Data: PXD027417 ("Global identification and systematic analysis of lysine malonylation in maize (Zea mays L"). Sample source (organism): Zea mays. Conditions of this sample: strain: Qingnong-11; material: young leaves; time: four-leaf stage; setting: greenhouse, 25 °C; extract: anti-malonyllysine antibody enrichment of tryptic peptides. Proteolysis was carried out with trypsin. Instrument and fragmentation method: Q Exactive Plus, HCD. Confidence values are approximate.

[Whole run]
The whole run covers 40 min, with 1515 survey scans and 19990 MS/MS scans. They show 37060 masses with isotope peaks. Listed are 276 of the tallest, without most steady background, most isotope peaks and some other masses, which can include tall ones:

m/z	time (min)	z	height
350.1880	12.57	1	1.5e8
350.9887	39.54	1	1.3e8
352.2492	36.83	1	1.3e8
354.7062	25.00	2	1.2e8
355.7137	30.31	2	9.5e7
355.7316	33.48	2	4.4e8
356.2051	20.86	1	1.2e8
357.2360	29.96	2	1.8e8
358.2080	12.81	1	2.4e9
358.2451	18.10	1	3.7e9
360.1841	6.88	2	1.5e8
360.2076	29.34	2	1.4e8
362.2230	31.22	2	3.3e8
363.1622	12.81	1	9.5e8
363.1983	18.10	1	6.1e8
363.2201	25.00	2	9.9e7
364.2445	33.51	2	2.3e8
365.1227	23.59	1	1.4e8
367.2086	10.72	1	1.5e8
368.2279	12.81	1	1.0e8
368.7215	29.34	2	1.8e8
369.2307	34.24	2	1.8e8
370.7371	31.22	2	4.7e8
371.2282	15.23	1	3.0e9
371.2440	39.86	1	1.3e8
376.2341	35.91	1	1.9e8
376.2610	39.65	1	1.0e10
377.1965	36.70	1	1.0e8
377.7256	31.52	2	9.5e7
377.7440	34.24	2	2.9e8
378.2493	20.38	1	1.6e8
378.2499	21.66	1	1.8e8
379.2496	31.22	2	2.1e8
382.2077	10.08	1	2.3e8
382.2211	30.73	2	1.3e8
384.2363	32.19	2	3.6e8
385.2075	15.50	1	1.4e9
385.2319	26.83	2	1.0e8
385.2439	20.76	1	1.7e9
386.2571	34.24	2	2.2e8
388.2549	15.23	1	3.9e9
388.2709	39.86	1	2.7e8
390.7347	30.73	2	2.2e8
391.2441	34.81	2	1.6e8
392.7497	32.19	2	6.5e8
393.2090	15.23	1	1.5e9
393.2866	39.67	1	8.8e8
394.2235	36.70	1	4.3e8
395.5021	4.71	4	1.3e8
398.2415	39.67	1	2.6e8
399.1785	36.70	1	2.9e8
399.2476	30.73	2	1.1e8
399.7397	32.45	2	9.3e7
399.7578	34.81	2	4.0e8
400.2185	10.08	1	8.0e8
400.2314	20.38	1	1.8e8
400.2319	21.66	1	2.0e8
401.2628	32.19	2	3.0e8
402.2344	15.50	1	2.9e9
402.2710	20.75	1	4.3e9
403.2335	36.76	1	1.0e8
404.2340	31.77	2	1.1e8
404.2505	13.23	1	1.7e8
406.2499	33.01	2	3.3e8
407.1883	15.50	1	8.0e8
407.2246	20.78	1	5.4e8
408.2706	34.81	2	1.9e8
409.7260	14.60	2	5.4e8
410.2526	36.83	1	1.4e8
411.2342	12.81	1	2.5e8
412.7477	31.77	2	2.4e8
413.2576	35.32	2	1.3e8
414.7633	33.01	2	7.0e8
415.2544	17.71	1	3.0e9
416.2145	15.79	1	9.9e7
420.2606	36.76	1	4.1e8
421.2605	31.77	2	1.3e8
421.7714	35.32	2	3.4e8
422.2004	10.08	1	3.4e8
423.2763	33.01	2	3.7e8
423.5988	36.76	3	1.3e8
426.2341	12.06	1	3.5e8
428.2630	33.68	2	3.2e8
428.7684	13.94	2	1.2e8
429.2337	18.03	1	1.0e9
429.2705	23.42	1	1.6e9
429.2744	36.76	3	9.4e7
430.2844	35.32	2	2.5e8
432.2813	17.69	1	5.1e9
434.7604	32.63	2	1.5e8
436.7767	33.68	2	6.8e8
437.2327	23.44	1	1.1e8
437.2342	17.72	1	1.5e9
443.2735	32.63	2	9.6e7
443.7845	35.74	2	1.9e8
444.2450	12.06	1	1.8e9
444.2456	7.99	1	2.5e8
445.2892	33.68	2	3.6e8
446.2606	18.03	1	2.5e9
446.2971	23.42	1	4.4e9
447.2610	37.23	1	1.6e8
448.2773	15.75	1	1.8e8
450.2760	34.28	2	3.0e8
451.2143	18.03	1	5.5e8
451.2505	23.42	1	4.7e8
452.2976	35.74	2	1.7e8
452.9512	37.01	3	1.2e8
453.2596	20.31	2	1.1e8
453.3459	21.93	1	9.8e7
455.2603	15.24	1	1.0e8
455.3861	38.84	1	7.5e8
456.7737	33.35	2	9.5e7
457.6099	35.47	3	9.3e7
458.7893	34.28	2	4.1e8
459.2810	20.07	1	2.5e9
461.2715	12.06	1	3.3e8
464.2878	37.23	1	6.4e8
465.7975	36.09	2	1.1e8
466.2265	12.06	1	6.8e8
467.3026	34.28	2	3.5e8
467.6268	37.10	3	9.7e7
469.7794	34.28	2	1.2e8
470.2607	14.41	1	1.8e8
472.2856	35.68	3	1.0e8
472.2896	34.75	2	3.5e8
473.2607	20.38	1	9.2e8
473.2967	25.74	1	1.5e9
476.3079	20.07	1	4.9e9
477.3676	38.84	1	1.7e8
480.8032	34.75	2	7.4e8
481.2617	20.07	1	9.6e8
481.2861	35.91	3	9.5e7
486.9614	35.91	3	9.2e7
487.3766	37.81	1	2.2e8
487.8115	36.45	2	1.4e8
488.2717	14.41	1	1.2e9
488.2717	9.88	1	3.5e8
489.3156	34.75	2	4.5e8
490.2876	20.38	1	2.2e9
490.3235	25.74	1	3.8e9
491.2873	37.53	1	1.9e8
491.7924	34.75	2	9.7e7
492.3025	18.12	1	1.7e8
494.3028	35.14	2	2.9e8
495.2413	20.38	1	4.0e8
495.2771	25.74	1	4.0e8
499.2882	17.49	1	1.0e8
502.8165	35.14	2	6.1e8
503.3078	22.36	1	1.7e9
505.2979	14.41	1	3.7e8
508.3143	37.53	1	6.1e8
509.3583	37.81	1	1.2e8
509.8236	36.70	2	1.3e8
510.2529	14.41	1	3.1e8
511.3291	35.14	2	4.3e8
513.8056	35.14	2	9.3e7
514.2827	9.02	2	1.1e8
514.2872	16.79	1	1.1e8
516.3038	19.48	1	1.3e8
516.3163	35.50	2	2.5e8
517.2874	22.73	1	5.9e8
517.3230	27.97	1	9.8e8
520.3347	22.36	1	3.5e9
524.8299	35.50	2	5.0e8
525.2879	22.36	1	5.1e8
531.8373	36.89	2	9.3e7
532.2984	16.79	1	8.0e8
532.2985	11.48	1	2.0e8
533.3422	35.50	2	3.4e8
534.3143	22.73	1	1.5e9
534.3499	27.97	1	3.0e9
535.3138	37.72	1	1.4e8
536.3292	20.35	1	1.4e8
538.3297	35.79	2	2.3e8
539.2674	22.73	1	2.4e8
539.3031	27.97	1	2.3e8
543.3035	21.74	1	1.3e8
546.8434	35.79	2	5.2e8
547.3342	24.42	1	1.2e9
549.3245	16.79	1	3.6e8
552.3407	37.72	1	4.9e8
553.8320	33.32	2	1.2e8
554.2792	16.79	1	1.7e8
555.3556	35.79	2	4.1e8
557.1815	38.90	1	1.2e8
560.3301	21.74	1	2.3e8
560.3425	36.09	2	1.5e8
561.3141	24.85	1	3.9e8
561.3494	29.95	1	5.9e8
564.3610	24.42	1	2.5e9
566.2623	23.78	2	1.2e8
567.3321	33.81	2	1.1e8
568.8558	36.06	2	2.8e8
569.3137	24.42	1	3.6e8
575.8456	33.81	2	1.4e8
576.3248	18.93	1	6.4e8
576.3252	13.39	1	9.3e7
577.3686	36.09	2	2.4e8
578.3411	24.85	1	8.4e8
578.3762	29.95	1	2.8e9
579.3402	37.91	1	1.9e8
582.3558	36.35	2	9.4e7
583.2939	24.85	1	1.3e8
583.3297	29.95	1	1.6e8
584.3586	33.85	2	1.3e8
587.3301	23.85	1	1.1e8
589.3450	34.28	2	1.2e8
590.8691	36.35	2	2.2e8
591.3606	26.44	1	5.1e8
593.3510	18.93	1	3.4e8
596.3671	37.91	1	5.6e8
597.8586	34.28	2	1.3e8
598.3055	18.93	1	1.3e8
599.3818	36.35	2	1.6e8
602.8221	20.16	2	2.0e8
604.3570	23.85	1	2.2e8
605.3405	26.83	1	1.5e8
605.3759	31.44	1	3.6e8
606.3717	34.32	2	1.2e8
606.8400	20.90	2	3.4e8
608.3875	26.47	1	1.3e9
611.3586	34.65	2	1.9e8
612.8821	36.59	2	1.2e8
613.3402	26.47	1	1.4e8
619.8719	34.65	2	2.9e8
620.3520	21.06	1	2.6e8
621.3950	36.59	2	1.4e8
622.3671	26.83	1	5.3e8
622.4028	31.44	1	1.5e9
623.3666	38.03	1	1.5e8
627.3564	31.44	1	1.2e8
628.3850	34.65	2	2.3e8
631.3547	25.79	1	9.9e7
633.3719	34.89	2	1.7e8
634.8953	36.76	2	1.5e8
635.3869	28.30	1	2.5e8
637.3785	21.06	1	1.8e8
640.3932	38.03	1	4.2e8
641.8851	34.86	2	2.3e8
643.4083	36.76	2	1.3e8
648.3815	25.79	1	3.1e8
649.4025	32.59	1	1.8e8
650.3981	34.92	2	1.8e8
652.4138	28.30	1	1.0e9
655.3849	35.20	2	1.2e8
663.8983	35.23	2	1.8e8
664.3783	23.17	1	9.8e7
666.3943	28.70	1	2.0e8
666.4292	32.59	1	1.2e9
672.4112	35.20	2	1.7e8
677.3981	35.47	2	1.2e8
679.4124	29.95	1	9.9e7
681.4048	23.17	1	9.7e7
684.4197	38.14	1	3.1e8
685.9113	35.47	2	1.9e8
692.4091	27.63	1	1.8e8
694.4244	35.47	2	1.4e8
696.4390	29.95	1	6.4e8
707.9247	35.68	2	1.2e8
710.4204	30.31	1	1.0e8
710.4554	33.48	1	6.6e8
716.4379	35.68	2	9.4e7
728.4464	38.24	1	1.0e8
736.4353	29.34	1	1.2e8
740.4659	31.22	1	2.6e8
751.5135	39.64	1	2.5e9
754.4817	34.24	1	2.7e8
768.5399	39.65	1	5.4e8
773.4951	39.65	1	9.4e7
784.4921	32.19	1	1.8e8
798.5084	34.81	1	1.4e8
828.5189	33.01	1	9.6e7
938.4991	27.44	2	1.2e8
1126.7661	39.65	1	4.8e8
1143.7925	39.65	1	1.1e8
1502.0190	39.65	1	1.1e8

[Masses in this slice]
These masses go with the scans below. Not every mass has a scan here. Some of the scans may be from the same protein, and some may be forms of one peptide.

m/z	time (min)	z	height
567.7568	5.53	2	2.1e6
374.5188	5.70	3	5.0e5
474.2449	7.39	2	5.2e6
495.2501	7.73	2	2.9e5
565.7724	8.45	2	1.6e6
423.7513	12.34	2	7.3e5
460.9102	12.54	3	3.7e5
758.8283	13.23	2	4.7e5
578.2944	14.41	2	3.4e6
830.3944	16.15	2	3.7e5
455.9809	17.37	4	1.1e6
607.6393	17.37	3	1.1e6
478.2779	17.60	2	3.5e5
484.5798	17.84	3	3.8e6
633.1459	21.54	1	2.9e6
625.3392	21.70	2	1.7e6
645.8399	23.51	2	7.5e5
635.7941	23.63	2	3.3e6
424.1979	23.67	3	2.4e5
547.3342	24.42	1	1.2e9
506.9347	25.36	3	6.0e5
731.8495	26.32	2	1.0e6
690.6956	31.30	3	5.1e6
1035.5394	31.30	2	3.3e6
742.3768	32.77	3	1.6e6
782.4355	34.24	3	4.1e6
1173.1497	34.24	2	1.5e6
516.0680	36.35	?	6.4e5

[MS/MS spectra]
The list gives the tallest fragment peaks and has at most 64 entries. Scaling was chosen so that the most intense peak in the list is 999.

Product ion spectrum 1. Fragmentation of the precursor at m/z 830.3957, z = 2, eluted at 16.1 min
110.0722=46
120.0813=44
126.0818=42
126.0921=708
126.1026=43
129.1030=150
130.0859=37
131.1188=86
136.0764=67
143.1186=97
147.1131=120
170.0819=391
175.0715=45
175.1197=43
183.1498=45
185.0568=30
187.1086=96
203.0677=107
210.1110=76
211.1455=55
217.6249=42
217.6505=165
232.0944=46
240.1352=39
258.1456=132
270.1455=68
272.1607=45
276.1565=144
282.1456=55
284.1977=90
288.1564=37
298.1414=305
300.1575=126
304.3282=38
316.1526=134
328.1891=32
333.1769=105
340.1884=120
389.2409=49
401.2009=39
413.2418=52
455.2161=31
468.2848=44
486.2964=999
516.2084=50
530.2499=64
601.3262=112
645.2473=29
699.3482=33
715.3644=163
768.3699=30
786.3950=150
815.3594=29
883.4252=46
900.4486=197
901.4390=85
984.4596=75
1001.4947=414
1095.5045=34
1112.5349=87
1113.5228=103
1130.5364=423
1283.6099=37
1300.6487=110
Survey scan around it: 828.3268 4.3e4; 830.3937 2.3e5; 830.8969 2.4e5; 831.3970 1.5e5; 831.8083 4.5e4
Candidate: DSLK[+86.0004]ETNANDPLEK - 0.99
Assignments:
- y1, 147.1131
- y2, 276.1565
- y3, 389.2409
- y4, 486.2964
- y5, 601.3262
- y6, 715.3644
- y7, 786.3950
- y8, 900.4486
- y9, 1001.4947
- y10, 1130.5364
- b2, 203.0677
- b3, 316.1526
- b4, 530.2499
- y1-H2O, 129.1030
- y1-NH3, 130.0859
- y2-H2O, 258.1456
- y4-H2O, 468.2848
- y8-NH3, 883.4252
- y9-NH3, 984.4596
- y10-H2O, 1112.5349
- y10-NH3, 1113.5228
- b2-H2O, 185.0568
- b3-H2O, 298.1414
- a2, 175.0715
- a3, 288.1564
- int. PL-CO, 183.1498
- int. PL, 211.1455
- int. LK[+86.0004], 328.1891
- int. PLE, 340.1884
- int. DPLE, 455.2161
- y8 M+1, 901.4390

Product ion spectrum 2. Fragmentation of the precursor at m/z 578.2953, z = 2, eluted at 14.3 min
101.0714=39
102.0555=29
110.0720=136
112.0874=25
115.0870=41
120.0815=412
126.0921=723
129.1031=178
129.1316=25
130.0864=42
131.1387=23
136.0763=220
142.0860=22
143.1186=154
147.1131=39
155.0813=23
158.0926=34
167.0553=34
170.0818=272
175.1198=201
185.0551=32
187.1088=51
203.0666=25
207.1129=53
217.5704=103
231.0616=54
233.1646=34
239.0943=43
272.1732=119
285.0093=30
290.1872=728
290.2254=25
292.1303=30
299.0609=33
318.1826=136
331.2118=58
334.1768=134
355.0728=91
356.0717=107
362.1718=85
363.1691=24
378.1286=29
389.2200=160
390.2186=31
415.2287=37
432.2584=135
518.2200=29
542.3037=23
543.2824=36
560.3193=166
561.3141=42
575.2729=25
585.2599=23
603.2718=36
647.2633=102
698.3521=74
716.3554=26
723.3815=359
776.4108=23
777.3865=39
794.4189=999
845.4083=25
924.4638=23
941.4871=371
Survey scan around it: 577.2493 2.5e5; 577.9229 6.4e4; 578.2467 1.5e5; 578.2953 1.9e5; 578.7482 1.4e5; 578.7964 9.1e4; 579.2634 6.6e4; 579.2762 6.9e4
Candidate: K[+86.0004]FAYQTGVR - 0.99
Assignments:
- y1, 175.1198
- y3, 331.2118
- y4, 432.2584
- y5, 560.3193
- y6, 723.3815
- y7, 794.4189
- y8, 941.4871
- b2, 362.1718
- y1-NH3, 158.0926
- y4-NH3, 415.2287
- y5-H2O, 542.3037
- y7-H2O, 776.4108
- y7-NH3, 777.3865
- y8-NH3, 924.4638
- a1, 187.1088
- a2, 334.1768
- int. YQ, 292.1303
- int. AYQ, 363.1691
- Imm-Q, 101.0714
- Imm-R-NH3, 112.0874
- Imm-F, 120.0815
- Imm-Y, 136.0763
- y5 M+1, 561.3141

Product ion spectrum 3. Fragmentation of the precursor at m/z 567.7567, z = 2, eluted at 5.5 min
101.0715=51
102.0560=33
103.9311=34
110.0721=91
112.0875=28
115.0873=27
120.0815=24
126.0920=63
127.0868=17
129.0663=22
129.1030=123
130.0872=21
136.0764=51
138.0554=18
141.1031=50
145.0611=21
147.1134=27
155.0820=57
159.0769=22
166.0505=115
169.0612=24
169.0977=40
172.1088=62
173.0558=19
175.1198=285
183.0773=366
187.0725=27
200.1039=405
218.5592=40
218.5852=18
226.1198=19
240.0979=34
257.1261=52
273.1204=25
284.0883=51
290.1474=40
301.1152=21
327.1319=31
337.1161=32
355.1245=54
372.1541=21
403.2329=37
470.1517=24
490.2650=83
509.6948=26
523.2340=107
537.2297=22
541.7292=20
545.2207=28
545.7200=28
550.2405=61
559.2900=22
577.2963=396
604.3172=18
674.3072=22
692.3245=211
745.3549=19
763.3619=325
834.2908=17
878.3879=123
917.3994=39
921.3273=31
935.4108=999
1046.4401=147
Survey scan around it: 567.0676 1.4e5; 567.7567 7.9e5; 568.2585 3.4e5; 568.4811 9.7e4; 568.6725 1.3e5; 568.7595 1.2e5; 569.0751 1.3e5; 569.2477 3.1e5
Candidate: AQGDADSSLDR - 0.99
Assignments:
- y1, 175.1198
- y2, 290.1474
- y3, 403.2329
- y4, 490.2650
- y5, 577.2963
- y6, 692.3245
- y7, 763.3619
- y8, 878.3879
- y9, 935.4108
- b2, 200.1039
- b3, 257.1261
- b4, 372.1541
- y2-NH3, 273.1204
- y5-H2O, 559.2900
- y6-H2O, 674.3072
- y7-H2O, 745.3549
- y9-H2O, 917.3994
- y10-NH3, 1046.4401
- y10-H2O 2+, 523.2340
- b2-NH3, 183.0773
- b3-NH3, 240.0979
- b4-NH3, 355.1245
- a2, 172.1088
- int. GD-CO, 145.0611
- int. DA-CO, 159.0769
- int. GD, 173.0558
- int. DA, 187.0725
- int. QGD, 301.1152
- Imm-Q, 101.0715
- Imm-R-NH3, 112.0875

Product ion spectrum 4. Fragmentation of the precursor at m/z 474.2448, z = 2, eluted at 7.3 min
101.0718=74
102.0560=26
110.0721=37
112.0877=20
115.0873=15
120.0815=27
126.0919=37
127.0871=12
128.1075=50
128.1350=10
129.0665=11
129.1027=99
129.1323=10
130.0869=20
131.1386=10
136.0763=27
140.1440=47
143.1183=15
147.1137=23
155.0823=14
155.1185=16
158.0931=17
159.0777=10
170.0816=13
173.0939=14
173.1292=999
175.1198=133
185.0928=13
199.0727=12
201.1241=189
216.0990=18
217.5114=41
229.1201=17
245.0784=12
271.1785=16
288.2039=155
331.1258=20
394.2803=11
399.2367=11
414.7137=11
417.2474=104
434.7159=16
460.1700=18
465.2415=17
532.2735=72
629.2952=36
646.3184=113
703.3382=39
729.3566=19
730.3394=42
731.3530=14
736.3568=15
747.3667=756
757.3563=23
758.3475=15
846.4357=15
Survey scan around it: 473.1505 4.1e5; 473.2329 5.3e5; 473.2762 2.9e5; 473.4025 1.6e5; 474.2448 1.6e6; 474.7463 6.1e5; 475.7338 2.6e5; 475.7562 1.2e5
Candidate: TVTNDELR - 0.99
Assignments:
- y1, 175.1198
- y2, 288.2039
- y3, 417.2474
- y4, 532.2735
- y5, 646.3184
- y6, 747.3667
- y7, 846.4357
- b2, 201.1241
- y1-NH3, 158.0931
- y2-NH3, 271.1785
- y3-H2O, 399.2367
- y5-NH3, 629.2952
- y6-H2O, 729.3566
- y6-NH3, 730.3394
- y7-H2O 2+, 414.7137
- a2, 173.1292
- p-H2O 2+, 465.2415
- int. TN, 216.0990
- int. DE, 245.0784
- int. TND, 331.1258
- int. TNDE, 460.1700
- Imm-E, 102.0560
- Imm-R-NH3, 112.0877
- y6-NH3 M+1, 731.3530

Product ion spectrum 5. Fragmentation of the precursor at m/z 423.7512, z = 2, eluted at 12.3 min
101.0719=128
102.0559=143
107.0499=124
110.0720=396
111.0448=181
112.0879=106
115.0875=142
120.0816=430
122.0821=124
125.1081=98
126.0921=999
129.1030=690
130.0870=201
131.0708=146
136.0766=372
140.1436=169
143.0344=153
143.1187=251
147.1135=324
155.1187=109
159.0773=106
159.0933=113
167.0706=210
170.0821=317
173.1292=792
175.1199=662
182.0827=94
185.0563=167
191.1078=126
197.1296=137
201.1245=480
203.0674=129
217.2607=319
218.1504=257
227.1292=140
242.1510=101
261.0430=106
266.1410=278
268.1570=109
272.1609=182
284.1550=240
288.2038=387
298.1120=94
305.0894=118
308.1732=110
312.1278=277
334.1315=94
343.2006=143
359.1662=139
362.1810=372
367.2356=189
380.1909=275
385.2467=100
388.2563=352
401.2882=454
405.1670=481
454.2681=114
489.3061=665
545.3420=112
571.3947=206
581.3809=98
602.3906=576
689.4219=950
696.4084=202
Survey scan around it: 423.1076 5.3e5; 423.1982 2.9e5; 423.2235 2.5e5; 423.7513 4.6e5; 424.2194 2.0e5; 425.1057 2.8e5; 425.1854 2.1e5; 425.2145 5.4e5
Candidate: no reliable match

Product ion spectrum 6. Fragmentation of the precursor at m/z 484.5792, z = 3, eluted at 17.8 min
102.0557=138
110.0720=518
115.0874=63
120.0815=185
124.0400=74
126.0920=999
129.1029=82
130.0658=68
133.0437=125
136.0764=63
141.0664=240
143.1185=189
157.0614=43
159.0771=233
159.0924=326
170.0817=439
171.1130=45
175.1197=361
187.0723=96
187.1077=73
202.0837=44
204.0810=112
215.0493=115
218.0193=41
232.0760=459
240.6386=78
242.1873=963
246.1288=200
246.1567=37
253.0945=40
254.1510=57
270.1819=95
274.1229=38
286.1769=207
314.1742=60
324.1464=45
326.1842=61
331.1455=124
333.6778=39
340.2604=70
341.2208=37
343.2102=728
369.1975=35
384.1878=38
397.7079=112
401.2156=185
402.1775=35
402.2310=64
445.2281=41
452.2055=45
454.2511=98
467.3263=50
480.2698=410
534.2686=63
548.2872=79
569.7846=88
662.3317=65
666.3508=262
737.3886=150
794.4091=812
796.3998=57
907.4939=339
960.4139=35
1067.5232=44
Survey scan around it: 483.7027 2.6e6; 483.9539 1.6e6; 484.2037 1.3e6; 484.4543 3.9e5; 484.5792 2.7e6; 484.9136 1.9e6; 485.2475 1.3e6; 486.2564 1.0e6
Candidate: K[+86.0004]VAC[+57.0215]IGAWHPAR - 0.99
Assignments:
- y1, 175.1197
- y2, 246.1567
- y3, 343.2102
- y4, 480.2698
- y4 2+, 240.6386
- y5, 666.3508
- y5 2+, 333.6778
- y6, 737.3886
- y6 2+, 369.1975
- y7, 794.4091
- y7 2+, 397.7079
- y8, 907.4939
- y8 2+, 454.2511
- y9, 1067.5232
- y9 2+, 534.2686
- y10 2+, 569.7846
- b2, 314.1742
- y3-NH3, 326.1842
- a1, 187.1077
- a2, 286.1769
- int. VA-CO, 143.1185
- int. VA, 171.1130
- int. AC[+57.0215]-CO, 204.0810
- int. AC[+57.0215], 232.0760
- int. C[+57.0215]I-CO, 246.1288
- int. C[+57.0215]I, 274.1229
- int. WH, 324.1464
- int. VAC[+57.0215], 331.1455
- int. AC[+57.0215]IG, 402.1775
- int. GAWH, 452.2055
- Imm-H, 110.0720
- Imm-C(cam), 133.0437
- Imm-W, 159.0924

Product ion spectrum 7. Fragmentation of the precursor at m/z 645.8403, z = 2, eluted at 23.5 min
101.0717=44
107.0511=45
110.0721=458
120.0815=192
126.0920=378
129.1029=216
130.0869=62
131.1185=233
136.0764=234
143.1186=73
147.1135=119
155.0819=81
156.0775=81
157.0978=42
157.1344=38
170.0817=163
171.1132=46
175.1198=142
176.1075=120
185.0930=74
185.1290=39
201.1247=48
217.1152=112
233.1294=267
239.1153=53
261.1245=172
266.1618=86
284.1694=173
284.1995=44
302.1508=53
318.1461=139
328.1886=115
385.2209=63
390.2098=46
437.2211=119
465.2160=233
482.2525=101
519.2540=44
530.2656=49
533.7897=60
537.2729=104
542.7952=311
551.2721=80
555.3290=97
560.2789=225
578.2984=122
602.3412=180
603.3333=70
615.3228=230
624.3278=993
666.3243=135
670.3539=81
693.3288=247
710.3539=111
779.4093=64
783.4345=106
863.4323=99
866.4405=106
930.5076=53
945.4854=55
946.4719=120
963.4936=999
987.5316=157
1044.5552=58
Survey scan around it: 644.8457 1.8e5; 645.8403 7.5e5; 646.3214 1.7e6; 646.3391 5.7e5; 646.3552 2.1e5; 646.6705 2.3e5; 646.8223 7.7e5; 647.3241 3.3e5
Candidate: LK[+86.0004]PSIFETNR - 0.98
Assignments:
- y1, 175.1198
- y3, 390.2098
- y4, 519.2540
- y5, 666.3243
- y6, 779.4093
- y7, 866.4405
- y8, 963.4936
- y8 2+, 482.2525
- b2, 328.1886
- y8-H2O, 945.4854
- y8-NH3, 946.4719
- Imm-F, 120.0815

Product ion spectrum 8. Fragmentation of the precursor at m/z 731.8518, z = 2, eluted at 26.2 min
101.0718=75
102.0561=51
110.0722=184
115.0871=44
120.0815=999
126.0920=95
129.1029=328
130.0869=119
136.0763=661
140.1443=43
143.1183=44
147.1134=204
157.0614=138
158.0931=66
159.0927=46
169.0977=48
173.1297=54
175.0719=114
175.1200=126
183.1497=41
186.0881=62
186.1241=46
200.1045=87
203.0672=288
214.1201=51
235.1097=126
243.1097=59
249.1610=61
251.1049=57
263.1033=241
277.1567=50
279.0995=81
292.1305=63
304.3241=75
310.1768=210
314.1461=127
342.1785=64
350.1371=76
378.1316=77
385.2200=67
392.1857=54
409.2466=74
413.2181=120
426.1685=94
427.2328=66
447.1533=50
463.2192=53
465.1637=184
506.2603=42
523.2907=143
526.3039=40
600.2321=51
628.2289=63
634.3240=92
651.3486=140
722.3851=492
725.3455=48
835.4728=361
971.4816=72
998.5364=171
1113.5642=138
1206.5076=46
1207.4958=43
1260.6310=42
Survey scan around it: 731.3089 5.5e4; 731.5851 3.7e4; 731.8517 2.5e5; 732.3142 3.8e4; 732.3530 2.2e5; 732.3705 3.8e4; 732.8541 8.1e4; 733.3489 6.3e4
Candidate: SDFDYLAQNVYK - 0.99
Assignments:
- y1, 147.1134
- y2, 310.1768
- y3, 409.2466
- y4, 523.2907
- y5, 651.3486
- y6, 722.3851
- y7, 835.4728
- y8, 998.5364
- y9, 1113.5642
- y10, 1260.6310
- b2, 203.0672
- b3, 350.1371
- b4, 465.1637
- b5, 628.2289
- y1-H2O, 129.1029
- y1-NH3, 130.0869
- y4-NH3, 506.2603
- y5-NH3, 634.3240
- b4-H2O, 447.1533
- a2, 175.0719
- a5, 600.2321
- int. NV-CO, 186.1241
- int. AQ, 200.1045
- int. NV, 214.1201
- int. DF-CO, 235.1097
- int. QN, 243.1097
- int. YL-CO, 249.1610
- int. DY-CO, 251.1049
- int. DF, 263.1033
- int. YL, 277.1567
- int. DY, 279.0995
- int. AQN, 314.1461
- int. QNV, 342.1785
- int. DFD, 378.1316
- int. DYL, 392.1857
- int. AQNV, 413.2181
- int. FDY, 426.1685
- int. LAQN, 427.2328
- int. DYLA, 463.2192
- Imm-Q, 101.0718
- Imm-F, 120.0815
- Imm-Y, 136.0763

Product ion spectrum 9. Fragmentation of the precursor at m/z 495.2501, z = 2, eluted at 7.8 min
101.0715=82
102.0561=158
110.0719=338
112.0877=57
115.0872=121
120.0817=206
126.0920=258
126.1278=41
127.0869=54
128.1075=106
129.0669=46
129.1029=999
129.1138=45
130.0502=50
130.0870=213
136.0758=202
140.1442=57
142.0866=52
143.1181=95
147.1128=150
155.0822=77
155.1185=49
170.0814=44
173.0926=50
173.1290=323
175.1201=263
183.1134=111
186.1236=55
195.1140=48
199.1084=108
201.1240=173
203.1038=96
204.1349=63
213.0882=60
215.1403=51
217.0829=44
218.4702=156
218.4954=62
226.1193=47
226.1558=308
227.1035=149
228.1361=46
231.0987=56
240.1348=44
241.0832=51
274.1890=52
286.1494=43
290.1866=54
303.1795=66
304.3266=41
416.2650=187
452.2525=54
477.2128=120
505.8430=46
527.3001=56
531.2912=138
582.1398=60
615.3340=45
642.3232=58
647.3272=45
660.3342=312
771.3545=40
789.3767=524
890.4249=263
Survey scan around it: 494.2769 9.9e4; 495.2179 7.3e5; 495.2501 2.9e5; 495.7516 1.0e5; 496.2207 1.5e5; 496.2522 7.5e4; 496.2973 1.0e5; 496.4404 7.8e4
Candidate: VTEEDLQR - 0.99
Assignments:
- y1, 175.1201
- y2, 303.1795
- y3, 416.2650
- y4, 531.2912
- y5, 660.3342
- y6, 789.3767
- y7, 890.4249
- b2, 201.1240
- y2-NH3, 286.1494
- y5-H2O, 642.3232
- b2-H2O, 183.1134
- a2, 173.1290
- Imm-Q, 101.0715
- Imm-E, 102.0561
- Imm-R-NH3, 112.0877
- Imm-R, 129.1138

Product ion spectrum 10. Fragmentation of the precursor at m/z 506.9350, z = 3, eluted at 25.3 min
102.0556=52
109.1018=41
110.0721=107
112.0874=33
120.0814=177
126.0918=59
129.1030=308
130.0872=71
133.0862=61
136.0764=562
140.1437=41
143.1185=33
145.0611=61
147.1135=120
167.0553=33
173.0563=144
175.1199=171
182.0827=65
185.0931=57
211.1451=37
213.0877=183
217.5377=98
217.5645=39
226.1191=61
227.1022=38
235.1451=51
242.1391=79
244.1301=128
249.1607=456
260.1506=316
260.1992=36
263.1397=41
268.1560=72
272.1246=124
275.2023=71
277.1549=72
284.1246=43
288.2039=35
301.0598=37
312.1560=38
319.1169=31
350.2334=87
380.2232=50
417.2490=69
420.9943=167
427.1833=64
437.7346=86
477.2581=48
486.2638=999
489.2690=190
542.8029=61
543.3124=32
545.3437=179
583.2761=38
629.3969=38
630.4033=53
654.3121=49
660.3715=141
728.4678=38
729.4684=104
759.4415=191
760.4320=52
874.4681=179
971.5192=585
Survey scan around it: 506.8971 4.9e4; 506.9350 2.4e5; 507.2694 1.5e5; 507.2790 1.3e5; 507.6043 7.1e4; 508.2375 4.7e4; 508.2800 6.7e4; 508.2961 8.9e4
Candidate: DGVYIPDVDKLER - 0.99
Assignments:
- y1, 175.1199
- y3, 417.2490
- y4, 545.3437
- y5, 660.3715
- y6, 759.4415
- y6 2+, 380.2232
- y7, 874.4681
- y7 2+, 437.7346
- y8, 971.5192
- y8 2+, 486.2638
- y9 2+, 542.8029
- b2, 173.0563
- b3, 272.1246
- y8-H2O 2+, 477.2581
- a2, 145.0611
- a3, 244.1301
- int. PD-CO, 185.0931
- int. IP, 211.1451
- int. PD, 213.0877
- int. VY-CO, 235.1451
- int. YI-CO, 249.1607
- int. VY, 263.1397
- int. YI, 277.1549
- int. PDV, 312.1560
- int. PDVD, 427.1833
- Imm-E, 102.0556
- Imm-R-NH3, 112.0874
- Imm-Y, 136.0764
- y9 2+ M+1, 543.3124
- y6 M+1, 760.4320

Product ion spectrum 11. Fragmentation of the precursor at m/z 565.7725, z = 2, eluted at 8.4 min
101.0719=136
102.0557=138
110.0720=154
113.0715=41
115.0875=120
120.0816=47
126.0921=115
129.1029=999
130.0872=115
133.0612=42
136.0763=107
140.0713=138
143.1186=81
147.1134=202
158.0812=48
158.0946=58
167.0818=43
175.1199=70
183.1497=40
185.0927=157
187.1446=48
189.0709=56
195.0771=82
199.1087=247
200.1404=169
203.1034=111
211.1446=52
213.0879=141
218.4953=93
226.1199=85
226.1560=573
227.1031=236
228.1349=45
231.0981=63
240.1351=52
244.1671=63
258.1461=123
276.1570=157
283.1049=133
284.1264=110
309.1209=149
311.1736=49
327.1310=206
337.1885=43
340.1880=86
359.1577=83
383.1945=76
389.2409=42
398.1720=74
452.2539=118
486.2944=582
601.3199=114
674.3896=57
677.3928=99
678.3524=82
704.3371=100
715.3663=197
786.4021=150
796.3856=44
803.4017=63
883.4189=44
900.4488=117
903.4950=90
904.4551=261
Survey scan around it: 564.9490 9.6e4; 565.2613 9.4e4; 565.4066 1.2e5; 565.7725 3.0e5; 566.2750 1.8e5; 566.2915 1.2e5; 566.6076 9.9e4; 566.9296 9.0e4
Relative to scan 1, this peptide measures about 529.25 Da lighter. The peaks in common include scan 1's y1, y2, y3, y4, y5, y6, y7 and y8.
Candidate: ETNANDPLEK - 0.99
Assignments:
- y1, 147.1134
- y2, 276.1570
- y3, 389.2409
- y4, 486.2944
- y5, 601.3199
- y6, 715.3663
- y7, 786.4021
- y8, 900.4488
- b2, 231.0981
- y1-H2O, 129.1029
- y1-NH3, 130.0872
- y2-H2O, 258.1461
- y8-NH3, 883.4189
- b2-H2O, 213.0879
- b3-H2O, 327.1310
- b4-H2O, 398.1720
- a1, 102.0557
- a2, 203.1034
- int. PLE, 340.1880

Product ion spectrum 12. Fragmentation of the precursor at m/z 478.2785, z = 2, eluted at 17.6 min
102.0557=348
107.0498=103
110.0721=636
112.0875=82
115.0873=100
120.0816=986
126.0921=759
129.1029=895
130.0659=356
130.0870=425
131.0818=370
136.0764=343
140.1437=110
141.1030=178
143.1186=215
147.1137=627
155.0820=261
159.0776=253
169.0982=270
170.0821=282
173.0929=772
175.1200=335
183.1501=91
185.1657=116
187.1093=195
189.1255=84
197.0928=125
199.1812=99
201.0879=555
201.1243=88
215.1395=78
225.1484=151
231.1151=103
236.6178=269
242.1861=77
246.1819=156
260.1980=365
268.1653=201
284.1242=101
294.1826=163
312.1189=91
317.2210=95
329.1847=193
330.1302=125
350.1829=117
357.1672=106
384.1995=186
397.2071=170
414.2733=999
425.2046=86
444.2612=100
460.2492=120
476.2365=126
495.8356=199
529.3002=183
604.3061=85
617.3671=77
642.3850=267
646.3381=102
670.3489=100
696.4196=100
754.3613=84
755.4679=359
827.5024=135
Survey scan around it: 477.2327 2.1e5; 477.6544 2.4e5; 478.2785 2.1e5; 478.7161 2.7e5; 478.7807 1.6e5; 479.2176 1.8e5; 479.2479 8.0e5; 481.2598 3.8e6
Candidate: AELLDPAVK - 0.99
Assignments:
- y1, 147.1137
- y2, 246.1819
- y3, 317.2210
- y4, 414.2733
- y5, 529.3002
- y6, 642.3850
- y7, 755.4679
- b2, 201.0879
- y1-H2O, 129.1029
- y1-NH3, 130.0870
- a2, 173.0929
- int. PAV, 268.1653
- int. DPA, 284.1242
- int. LDPA, 397.2071
- Imm-E, 102.0557

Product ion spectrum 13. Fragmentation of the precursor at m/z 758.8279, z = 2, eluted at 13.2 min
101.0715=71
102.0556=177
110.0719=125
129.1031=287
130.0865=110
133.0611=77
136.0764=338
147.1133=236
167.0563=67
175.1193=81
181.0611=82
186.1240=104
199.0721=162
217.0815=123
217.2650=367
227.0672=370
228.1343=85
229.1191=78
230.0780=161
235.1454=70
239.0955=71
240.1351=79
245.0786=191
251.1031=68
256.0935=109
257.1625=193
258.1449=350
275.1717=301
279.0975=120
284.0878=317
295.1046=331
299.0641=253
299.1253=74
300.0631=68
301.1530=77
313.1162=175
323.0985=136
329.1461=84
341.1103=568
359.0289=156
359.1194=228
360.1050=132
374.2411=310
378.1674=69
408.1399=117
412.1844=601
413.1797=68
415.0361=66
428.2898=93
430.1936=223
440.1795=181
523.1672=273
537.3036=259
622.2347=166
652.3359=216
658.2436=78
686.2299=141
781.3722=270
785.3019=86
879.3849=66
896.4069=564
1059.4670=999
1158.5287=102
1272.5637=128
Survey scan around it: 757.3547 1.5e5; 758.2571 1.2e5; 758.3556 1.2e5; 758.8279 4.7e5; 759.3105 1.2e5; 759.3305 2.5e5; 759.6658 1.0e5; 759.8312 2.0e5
Candidate: EDGGVYDEDYVQK - 0.99
Assignments:
- y1, 147.1133
- y2, 275.1717
- y3, 374.2411
- y4, 537.3036
- y5, 652.3359
- y6, 781.3722
- y7, 896.4069
- y8, 1059.4670
- y9, 1158.5287
- y11, 1272.5637
- b2, 245.0786
- b4, 359.1194
- y1-H2O, 129.1031
- y1-NH3, 130.0865
- y2-H2O, 257.1625
- y2-NH3, 258.1449
- y7-NH3, 879.3849
- b2-H2O, 227.0672
- b3-H2O, 284.0878
- b4-H2O, 341.1103
- b5-H2O, 440.1795
- a1, 102.0556
- a2, 217.0815
- int. VQ, 228.1343
- int. DGG, 230.0780
- int. YD-CO, 251.1031
- int. YD, 279.0975
- int. DGGV, 329.1461
- int. DED, 360.1050
- int. VYD, 378.1674
- int. YDE, 408.1399
- int. YDED, 523.1672
- Imm-Q, 101.0715
- Imm-Y, 136.0764

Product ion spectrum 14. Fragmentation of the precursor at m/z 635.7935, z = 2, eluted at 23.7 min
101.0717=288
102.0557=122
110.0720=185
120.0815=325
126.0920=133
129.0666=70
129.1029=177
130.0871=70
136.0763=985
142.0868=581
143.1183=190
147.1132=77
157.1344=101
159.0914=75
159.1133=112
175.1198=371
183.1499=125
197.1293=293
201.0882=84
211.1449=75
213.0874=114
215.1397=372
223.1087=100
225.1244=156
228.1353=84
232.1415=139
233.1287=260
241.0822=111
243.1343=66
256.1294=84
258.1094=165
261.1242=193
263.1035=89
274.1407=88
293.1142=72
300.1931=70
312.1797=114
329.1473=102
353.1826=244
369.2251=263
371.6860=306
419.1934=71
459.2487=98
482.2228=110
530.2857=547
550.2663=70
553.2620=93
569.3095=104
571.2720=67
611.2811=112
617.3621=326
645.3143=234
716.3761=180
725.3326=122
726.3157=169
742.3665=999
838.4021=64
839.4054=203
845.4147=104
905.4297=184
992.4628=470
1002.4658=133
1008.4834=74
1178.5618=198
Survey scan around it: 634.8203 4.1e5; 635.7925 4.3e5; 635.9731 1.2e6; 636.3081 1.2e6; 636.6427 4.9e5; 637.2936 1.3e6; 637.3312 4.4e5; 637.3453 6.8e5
Candidate: FDYEFAEPPR - 0.99
Assignments:
- y1, 175.1198
- y3, 369.2251
- y5, 569.3095
- y6, 716.3761
- y7, 845.4147
- y8, 1008.4834
- b2, 263.1035
- Imm-E, 102.0557
- Imm-F, 120.0815
- Imm-Y, 136.0763

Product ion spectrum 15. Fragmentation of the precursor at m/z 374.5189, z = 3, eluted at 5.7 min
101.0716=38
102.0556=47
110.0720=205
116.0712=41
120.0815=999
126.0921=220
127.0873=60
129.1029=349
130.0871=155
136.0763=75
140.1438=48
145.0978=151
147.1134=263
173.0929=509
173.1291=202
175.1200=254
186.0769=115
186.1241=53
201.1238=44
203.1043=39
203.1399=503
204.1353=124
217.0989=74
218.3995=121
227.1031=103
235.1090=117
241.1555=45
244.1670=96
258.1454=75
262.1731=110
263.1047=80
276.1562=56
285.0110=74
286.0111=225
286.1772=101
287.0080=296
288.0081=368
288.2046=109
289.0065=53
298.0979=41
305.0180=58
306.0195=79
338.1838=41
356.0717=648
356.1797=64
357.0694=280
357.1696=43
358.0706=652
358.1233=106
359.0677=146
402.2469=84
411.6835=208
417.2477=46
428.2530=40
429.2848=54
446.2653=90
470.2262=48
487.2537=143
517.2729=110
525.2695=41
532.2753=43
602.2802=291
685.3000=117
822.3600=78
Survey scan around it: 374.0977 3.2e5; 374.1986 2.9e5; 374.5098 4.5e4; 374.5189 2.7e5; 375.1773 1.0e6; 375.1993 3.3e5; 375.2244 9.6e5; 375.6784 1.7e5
Candidate: VTVHC[+57.0215]TGYGK - 0.90
Assignments:
- y1, 147.1134
- y2, 204.1353
- y5, 525.2695
- y6, 685.3000
- y7, 822.3600
- y7 2+, 411.6835
- b2, 201.1238
- y1-H2O, 129.1029
- y1-NH3, 130.0871
- y2-H2O, 186.1241
- a2, 173.1291
- Imm-H, 110.0720
- Imm-Y, 136.0763

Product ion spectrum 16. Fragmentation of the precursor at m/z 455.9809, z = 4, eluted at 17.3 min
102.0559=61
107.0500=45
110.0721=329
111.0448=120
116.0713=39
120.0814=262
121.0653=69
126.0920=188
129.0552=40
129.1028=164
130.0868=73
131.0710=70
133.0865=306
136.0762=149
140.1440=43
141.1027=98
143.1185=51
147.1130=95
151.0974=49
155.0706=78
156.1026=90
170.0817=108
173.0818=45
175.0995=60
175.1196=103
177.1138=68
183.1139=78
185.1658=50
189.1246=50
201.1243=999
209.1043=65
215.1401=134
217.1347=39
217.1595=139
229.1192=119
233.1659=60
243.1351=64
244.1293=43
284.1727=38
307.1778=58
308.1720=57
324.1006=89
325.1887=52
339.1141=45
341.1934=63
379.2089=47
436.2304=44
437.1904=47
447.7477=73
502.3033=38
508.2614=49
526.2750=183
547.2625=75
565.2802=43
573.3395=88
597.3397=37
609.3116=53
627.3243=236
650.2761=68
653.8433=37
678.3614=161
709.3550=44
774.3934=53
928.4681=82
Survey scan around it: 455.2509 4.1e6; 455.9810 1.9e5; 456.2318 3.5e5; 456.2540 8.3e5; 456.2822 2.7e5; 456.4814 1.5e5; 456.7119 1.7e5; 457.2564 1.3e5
Candidate: DILEAHK[+86.0004]GPFTGQGHK - 0.99
Assignments:
- y1, 147.1130
- y2, 284.1727
- y3, 341.1934
- y5, 526.2750
- y6, 627.3243
- y7, 774.3934
- y8 2+, 436.2304
- y9, 928.4681
- b2, 229.1192
- y1-H2O, 129.1028
- y1-NH3, 130.0868
- y6-H2O, 609.3116
- a2, 201.1243
- int. AH, 209.1043
- int. LE-CO, 215.1401
- int. LE, 243.1351
- Imm-E, 102.0559
- Imm-H, 110.0721
- Imm-F, 120.0814

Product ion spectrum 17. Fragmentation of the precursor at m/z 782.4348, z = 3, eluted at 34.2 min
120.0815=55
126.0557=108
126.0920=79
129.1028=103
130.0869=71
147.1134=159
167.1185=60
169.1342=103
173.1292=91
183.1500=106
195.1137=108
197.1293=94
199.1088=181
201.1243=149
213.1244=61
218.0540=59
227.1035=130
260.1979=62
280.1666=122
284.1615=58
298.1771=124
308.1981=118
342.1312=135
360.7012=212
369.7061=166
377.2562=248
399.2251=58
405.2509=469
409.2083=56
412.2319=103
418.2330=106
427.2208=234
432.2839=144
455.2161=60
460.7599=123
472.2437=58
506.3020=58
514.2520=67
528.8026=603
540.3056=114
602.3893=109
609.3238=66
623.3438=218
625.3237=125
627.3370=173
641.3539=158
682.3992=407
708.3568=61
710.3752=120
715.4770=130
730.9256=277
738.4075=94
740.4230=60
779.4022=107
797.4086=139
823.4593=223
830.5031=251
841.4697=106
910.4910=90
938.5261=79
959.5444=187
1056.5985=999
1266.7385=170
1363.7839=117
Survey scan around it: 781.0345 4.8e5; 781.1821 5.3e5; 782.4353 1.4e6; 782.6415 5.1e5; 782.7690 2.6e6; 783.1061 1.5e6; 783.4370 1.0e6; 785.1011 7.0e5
Candidate: ISPVTEITPPPIPEDLK[+86.0004]TAIK - 0.90
Assignments:
- y1, 147.1134
- y2, 260.1979
- y4, 432.2839
- b2, 201.1243
- b3, 298.1771
- b6, 627.3370
- b7, 740.4230
- b8, 841.4697
- b9, 938.5261
- y1-H2O, 129.1028
- y1-NH3, 130.0869
- b3-H2O, 280.1666
- b6-H2O, 609.3238
- b8-H2O, 823.4593
- a2, 173.1292

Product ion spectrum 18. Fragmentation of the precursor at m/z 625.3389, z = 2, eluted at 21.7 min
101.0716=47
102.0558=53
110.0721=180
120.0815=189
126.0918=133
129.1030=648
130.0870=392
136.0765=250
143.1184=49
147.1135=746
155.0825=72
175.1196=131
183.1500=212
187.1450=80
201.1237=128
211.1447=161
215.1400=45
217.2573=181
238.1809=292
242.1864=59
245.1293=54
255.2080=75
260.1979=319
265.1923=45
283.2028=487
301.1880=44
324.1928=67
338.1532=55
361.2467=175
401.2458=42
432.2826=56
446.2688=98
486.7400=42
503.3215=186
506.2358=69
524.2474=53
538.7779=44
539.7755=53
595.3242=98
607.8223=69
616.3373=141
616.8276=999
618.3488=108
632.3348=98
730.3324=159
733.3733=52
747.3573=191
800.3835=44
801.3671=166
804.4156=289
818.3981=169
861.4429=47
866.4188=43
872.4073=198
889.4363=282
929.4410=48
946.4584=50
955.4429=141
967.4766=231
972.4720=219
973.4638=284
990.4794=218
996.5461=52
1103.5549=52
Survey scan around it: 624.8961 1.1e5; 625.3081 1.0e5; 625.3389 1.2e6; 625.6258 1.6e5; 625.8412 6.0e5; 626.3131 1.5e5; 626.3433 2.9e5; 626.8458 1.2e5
Candidate: KFRADWDAIK - 0.99
Assignments:
- y1, 147.1135
- y2, 260.1979
- y4, 446.2688
- y5, 632.3348
- y6, 747.3573
- y7, 818.3981
- b3, 432.2826
- b4, 503.3215
- b5, 618.3488
- b6, 804.4156
- b8, 990.4794
- b9, 1103.5549
- y1-H2O, 129.1030
- y1-NH3, 130.0870
- y2-H2O, 242.1864
- y6-NH3, 730.3324
- y7-H2O, 800.3835
- y7-NH3, 801.3671
- b8-H2O, 972.4720
- b8-NH3, 973.4638
- b8-H2O 2+, 486.7400
- p-H2O 2+, 616.3373
- p-NH3 2+, 616.8276
- Imm-F, 120.0815

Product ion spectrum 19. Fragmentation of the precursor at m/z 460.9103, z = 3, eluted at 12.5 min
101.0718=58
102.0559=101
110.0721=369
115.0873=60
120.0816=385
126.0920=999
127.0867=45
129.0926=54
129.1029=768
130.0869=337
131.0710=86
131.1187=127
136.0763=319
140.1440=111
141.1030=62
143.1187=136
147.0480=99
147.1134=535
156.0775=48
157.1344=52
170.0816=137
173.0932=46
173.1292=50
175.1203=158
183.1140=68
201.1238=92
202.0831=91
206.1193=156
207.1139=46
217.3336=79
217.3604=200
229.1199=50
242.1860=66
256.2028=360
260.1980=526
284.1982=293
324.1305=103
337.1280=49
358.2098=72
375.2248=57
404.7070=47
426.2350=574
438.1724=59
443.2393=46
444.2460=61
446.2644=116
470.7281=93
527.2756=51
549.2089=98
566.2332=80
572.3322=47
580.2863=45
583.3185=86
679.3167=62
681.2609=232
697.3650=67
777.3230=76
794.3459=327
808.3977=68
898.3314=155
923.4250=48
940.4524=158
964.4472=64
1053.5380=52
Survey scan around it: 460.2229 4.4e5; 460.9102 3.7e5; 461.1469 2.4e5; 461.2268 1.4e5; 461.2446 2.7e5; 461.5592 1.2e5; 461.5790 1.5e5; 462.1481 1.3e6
Candidate: LK[+86.0004]IDQNHADLK - 0.99
Assignments:
- y1, 147.1134
- y2, 260.1980
- y3, 375.2248
- y4, 446.2644
- y5, 583.3185
- y6, 697.3650
- y8, 940.4524
- y8 2+, 470.7281
- y9, 1053.5380
- y9 2+, 527.2756
- y1-H2O, 129.1029
- y1-NH3, 130.0869
- y2-H2O, 242.1860
- y7-NH3, 808.3977
- y7-NH3 2+, 404.7070
- y8-NH3, 923.4250
- int. HAD, 324.1305
- int. NHAD, 438.1724
- Imm-Q, 101.0718
- Imm-H, 110.0721

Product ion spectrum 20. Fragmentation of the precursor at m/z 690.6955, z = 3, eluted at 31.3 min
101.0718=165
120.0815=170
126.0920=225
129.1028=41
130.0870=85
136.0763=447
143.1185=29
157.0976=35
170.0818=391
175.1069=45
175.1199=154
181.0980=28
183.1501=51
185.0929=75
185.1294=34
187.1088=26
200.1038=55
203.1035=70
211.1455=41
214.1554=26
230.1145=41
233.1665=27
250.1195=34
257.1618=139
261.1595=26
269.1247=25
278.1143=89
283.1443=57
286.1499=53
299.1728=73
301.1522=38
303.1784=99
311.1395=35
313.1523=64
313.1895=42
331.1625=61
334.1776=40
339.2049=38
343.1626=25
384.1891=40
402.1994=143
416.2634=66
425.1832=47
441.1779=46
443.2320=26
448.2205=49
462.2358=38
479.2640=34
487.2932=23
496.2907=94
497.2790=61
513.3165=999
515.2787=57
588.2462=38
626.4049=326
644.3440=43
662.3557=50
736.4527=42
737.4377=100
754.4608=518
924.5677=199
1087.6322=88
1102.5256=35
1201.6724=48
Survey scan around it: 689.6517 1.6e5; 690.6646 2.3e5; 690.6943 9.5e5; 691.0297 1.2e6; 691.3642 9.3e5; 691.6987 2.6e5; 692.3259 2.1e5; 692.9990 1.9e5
Candidate: TTQALFYNYK[+86.0004]QLPIQR - 0.99
Assignments:
- y1, 175.1199
- y2, 303.1784
- y3, 416.2634
- y4, 513.3165
- y4 2+, 257.1618
- y5, 626.4049
- y6, 754.4608
- b2, 203.1035
- b3, 331.1625
- b4, 402.1994
- b6, 662.3557
- b9, 1102.5256
- y2-NH3, 286.1499
- y4-NH3, 496.2907
- y6-NH3, 737.4377
- b2-H2O, 185.0929
- b3-H2O, 313.1523
- b4-H2O, 384.1891
- b5-H2O, 497.2790
- b6-H2O, 644.3440
- a2, 175.1069
- int. LP-CO, 183.1501
- int. AL, 185.1294
- int. QA, 200.1038
- int. LP, 211.1455
- int. TQ, 230.1145
- int. LF-CO, 233.1665
- int. YN-CO, 250.1195
- int. LF, 261.1595
- int. YN, 278.1143
- int. FY-CO, 283.1443
- int. TQA, 301.1522
- int. FY, 311.1395
- int. QAL, 313.1895
- int. QLP, 339.2049
- int. K[+86.0004]Q, 343.1626
- int. FYN, 425.1832
- int. YNY, 441.1779
- int. FYNY, 588.2462
- Imm-Q, 101.0718
- Imm-F, 120.0815
- Imm-Y, 136.0763

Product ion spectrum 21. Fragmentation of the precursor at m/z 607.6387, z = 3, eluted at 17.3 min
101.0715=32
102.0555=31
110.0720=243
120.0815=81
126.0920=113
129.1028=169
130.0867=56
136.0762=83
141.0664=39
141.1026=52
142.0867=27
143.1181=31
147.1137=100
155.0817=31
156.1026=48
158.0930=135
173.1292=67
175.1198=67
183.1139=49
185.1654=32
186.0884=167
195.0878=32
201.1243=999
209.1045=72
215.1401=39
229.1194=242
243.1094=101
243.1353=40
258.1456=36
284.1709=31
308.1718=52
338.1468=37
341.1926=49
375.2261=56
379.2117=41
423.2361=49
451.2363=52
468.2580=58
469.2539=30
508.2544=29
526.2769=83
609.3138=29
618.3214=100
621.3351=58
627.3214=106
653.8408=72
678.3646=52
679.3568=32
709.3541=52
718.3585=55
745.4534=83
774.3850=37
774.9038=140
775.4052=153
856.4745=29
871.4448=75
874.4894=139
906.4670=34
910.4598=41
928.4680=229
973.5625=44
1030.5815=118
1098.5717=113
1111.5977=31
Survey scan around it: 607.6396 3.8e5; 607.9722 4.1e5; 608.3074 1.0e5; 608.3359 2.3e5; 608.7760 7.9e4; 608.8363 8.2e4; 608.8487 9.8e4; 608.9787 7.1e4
Same neutral mass as scan 16, at another charge and at about the same time. Shared peaks include scan 16's b2, y1, y2, y3, y5, y6, y7 and y9.
Candidate: DILEAHK[+86.0004]GPFTGQGHK - 0.99
Assignments:
- y1, 147.1137
- y2, 284.1709
- y3, 341.1926
- y4, 469.2539
- y5, 526.2769
- y6, 627.3214
- y7, 774.3850
- y8, 871.4448
- y9, 928.4680
- b2, 229.1194
- y1-H2O, 129.1028
- y1-NH3, 130.0867
- y4-H2O, 451.2363
- y6-H2O, 609.3138
- y9-H2O, 910.4598
- a2, 201.1243
- int. GP, 155.0817
- int. GQ-CO, 158.0930
- int. GQ, 186.0884
- int. GH, 195.0878
- int. AH, 209.1045
- int. LE-CO, 215.1401
- int. GQG, 243.1094
- int. LE, 243.1353
- int. EAH, 338.1468
- Imm-Q, 101.0715
- Imm-E, 102.0555
- Imm-H, 110.0720
- Imm-F, 120.0815

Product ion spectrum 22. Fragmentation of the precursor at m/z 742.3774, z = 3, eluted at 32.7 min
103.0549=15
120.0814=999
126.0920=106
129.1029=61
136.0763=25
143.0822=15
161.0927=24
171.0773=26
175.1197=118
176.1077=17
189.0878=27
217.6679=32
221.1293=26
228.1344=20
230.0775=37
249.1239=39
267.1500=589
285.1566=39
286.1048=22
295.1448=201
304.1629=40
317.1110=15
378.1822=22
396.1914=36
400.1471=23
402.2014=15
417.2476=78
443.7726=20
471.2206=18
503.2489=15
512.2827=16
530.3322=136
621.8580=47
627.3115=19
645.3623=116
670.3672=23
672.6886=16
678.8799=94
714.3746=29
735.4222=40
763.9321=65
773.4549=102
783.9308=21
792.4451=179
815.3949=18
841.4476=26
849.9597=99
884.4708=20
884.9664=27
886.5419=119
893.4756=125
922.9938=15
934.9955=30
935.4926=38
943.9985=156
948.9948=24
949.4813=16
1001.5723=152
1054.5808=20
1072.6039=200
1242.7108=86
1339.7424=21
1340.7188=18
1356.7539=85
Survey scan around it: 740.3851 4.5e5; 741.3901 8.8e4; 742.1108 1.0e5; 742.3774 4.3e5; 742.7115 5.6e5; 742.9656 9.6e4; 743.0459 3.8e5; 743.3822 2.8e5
Candidate: FFTSDGGLNK[+86.0004]ADIKDILER - 0.99
Assignments:
- y1, 175.1197
- y2, 304.1629
- y3, 417.2476
- y4, 530.3322
- y5, 645.3623
- y6, 773.4549
- y7, 886.5419
- y7 2+, 443.7726
- y8, 1001.5723
- y9, 1072.6039
- b2, 295.1448
- b3, 396.1914
- b3-H2O, 378.1822
- a2, 267.1500
- int. TS-CO, 161.0927
- int. TS-H2O, 171.0773
- int. TS, 189.0878
- int. FT-CO, 221.1293
- int. LN, 228.1344
- int. DGG, 230.0775
- int. FT, 249.1239
- int. GLN, 285.1566
- int. SDGG, 317.1110
- Imm-F, 120.0814

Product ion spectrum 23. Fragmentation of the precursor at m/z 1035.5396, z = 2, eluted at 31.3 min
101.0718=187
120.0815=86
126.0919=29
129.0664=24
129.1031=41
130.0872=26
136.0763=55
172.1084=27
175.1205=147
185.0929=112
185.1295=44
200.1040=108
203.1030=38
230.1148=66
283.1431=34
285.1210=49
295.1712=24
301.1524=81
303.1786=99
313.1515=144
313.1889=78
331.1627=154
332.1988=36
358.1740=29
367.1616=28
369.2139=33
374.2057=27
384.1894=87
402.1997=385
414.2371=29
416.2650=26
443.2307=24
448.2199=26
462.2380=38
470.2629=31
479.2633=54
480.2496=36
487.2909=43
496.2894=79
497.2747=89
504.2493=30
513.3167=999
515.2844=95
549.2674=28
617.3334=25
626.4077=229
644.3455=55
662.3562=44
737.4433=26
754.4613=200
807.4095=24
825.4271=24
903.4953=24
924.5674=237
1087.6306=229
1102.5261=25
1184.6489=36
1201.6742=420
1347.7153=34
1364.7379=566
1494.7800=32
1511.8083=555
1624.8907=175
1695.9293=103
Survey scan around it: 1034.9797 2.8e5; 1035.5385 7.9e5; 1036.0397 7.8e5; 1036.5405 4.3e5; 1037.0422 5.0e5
The same neutral mass as scan 20, at another charge and at about the same time. The peaks in common include that scan's b6, b9, y1, y2, y3, y4, y5 and y6.
Candidate: TTQALFYNYK[+86.0004]QLPIQR - 0.99
Assignments:
- y1, 175.1205
- y2, 303.1786
- y3, 416.2650
- y4, 513.3167
- y5, 626.4077
- y6, 754.4613
- b2, 203.1030
- b3, 331.1627
- b4, 402.1997
- b5, 515.2844
- b6, 662.3562
- b7, 825.4271
- b9, 1102.5261
- y4-NH3, 496.2894
- y6-NH3, 737.4433
- b2-H2O, 185.0929
- b3-H2O, 313.1515
- b4-H2O, 384.1894
- b5-H2O, 497.2747
- b6-H2O, 644.3455
- b7-H2O, 807.4095
- a4, 374.2057
- a5, 487.2909
- int. QA-CO, 172.1084
- int. AL, 185.1295
- int. QA, 200.1040
- int. TQ, 230.1148
- int. TQA-H2O, 283.1431
- int. TQA, 301.1524
- int. QAL, 313.1889
- int. ALF, 332.1988
- int. TQAL, 414.2371
- Imm-Q, 101.0718
- Imm-F, 120.0815
- Imm-Y, 136.0763

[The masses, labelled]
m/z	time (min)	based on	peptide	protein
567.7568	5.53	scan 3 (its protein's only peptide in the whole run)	AQGDADSSLDR	RPS21 (rests on one peptide)
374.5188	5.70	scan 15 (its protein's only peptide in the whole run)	VTVHC[+57.0215]TGYGK	FKBP12 (rests on one peptide)
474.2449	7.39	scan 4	TVTNDELR	Small ribosomal subunit protein cS22 (A0A804Q7A5)
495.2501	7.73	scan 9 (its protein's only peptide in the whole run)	VTEEDLQR	T-complex protein 1 subunit eta (B4FBP0) (rests on one peptide)
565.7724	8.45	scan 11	ETNANDPLEK	CP12 domain-containing protein (A0A804UIK9)
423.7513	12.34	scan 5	unknown	-
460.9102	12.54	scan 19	LK[+86.0004]IDQNHADLK	phosphoglucomutase (alpha-D-glucose-1,6-bisphosphate-dependent) (A0A804UD34)
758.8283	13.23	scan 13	EDGGVYDEDYVQK	MPAO1
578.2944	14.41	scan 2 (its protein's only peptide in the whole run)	K[+86.0004]FAYQTGVR	RNA helicase (A0A1D6F8K4) (rests on one peptide)
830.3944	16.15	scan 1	DSLK[+86.0004]ETNANDPLEK	CP12 domain-containing protein (A0A804UIK9)
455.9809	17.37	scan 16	DILEAHK[+86.0004]GPFTGQGHK	psaA
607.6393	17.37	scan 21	DILEAHK[+86.0004]GPFTGQGHK	psaA
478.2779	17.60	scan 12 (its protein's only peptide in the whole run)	AELLDPAVK	NAD(P)-binding Rossmann-fold superfamily protein (A0A1D6H4Q8) (rests on one peptide)
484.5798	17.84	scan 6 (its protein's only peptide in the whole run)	K[+86.0004]VAC[+57.0215]IGAWHPAR	60S ribosomal protein L3-1 (A0A1D6EAY0) (rests on one peptide)
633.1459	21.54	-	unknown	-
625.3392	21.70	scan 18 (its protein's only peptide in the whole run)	KFRADWDAIK	Dus1l (rests on one peptide)
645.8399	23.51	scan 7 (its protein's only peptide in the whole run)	LK[+86.0004]PSIFETNR	alkB (rests on one peptide)
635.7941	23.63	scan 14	FDYEFAEPPR	MPAO1
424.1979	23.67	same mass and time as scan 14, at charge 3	FDYEFAEPPR	MPAO1
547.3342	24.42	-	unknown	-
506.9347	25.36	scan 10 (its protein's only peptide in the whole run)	DGVYIPDVDKLER	Chlorophyll a-b binding protein, chloroplastic (K7TXI5) (rests on one peptide)
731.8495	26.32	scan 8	SDFDYLAQNVYK	MPAO1
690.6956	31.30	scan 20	TTQALFYNYK[+86.0004]QLPIQR	ATP citrate synthase (A0A1D6MRM3)
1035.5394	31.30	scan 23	TTQALFYNYK[+86.0004]QLPIQR	ATP citrate synthase (A0A1D6MRM3)
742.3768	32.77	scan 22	FFTSDGGLNK[+86.0004]ADIKDILER	phosphoglucomutase (alpha-D-glucose-1,6-bisphosphate-dependent) (A0A804UD34)
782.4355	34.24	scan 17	ISPVTEITPPPIPEDLK[+86.0004]TAIK	ATP citrate synthase (A0A1D6MRM3)
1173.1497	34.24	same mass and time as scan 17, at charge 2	ISPVTEITPPPIPEDLK[+86.0004]TAIK	ATP citrate synthase (A0A1D6MRM3)
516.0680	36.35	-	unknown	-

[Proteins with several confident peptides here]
- Scans 1 and 11: 2 peptides of CP12 domain-containing protein (A0A804UIK9). These scans cover residues 201-214 of its 230 residues.
- Scans 8, 13 and 14: 3 peptides of Polyamine oxidase 1 (MPAO1, O64411). These scans cover residues 115-139 and 195-204 of its 500 residues.
- Scans 17, 20 and 23: 2 peptides of ATP citrate synthase (ZEAMMB73_Zm00001d040603, A0A1D6MRM3). These scans cover residues 10-25 and 332-352 of its 627 residues.
- Scans 19 and 22: 2 peptides of phosphoglucomutase (alpha-D-glucose-1,6-bisphosphate-dependent) (A0A804UD34). These scans cover residues 143-161 and 435-445 of its 540 residues.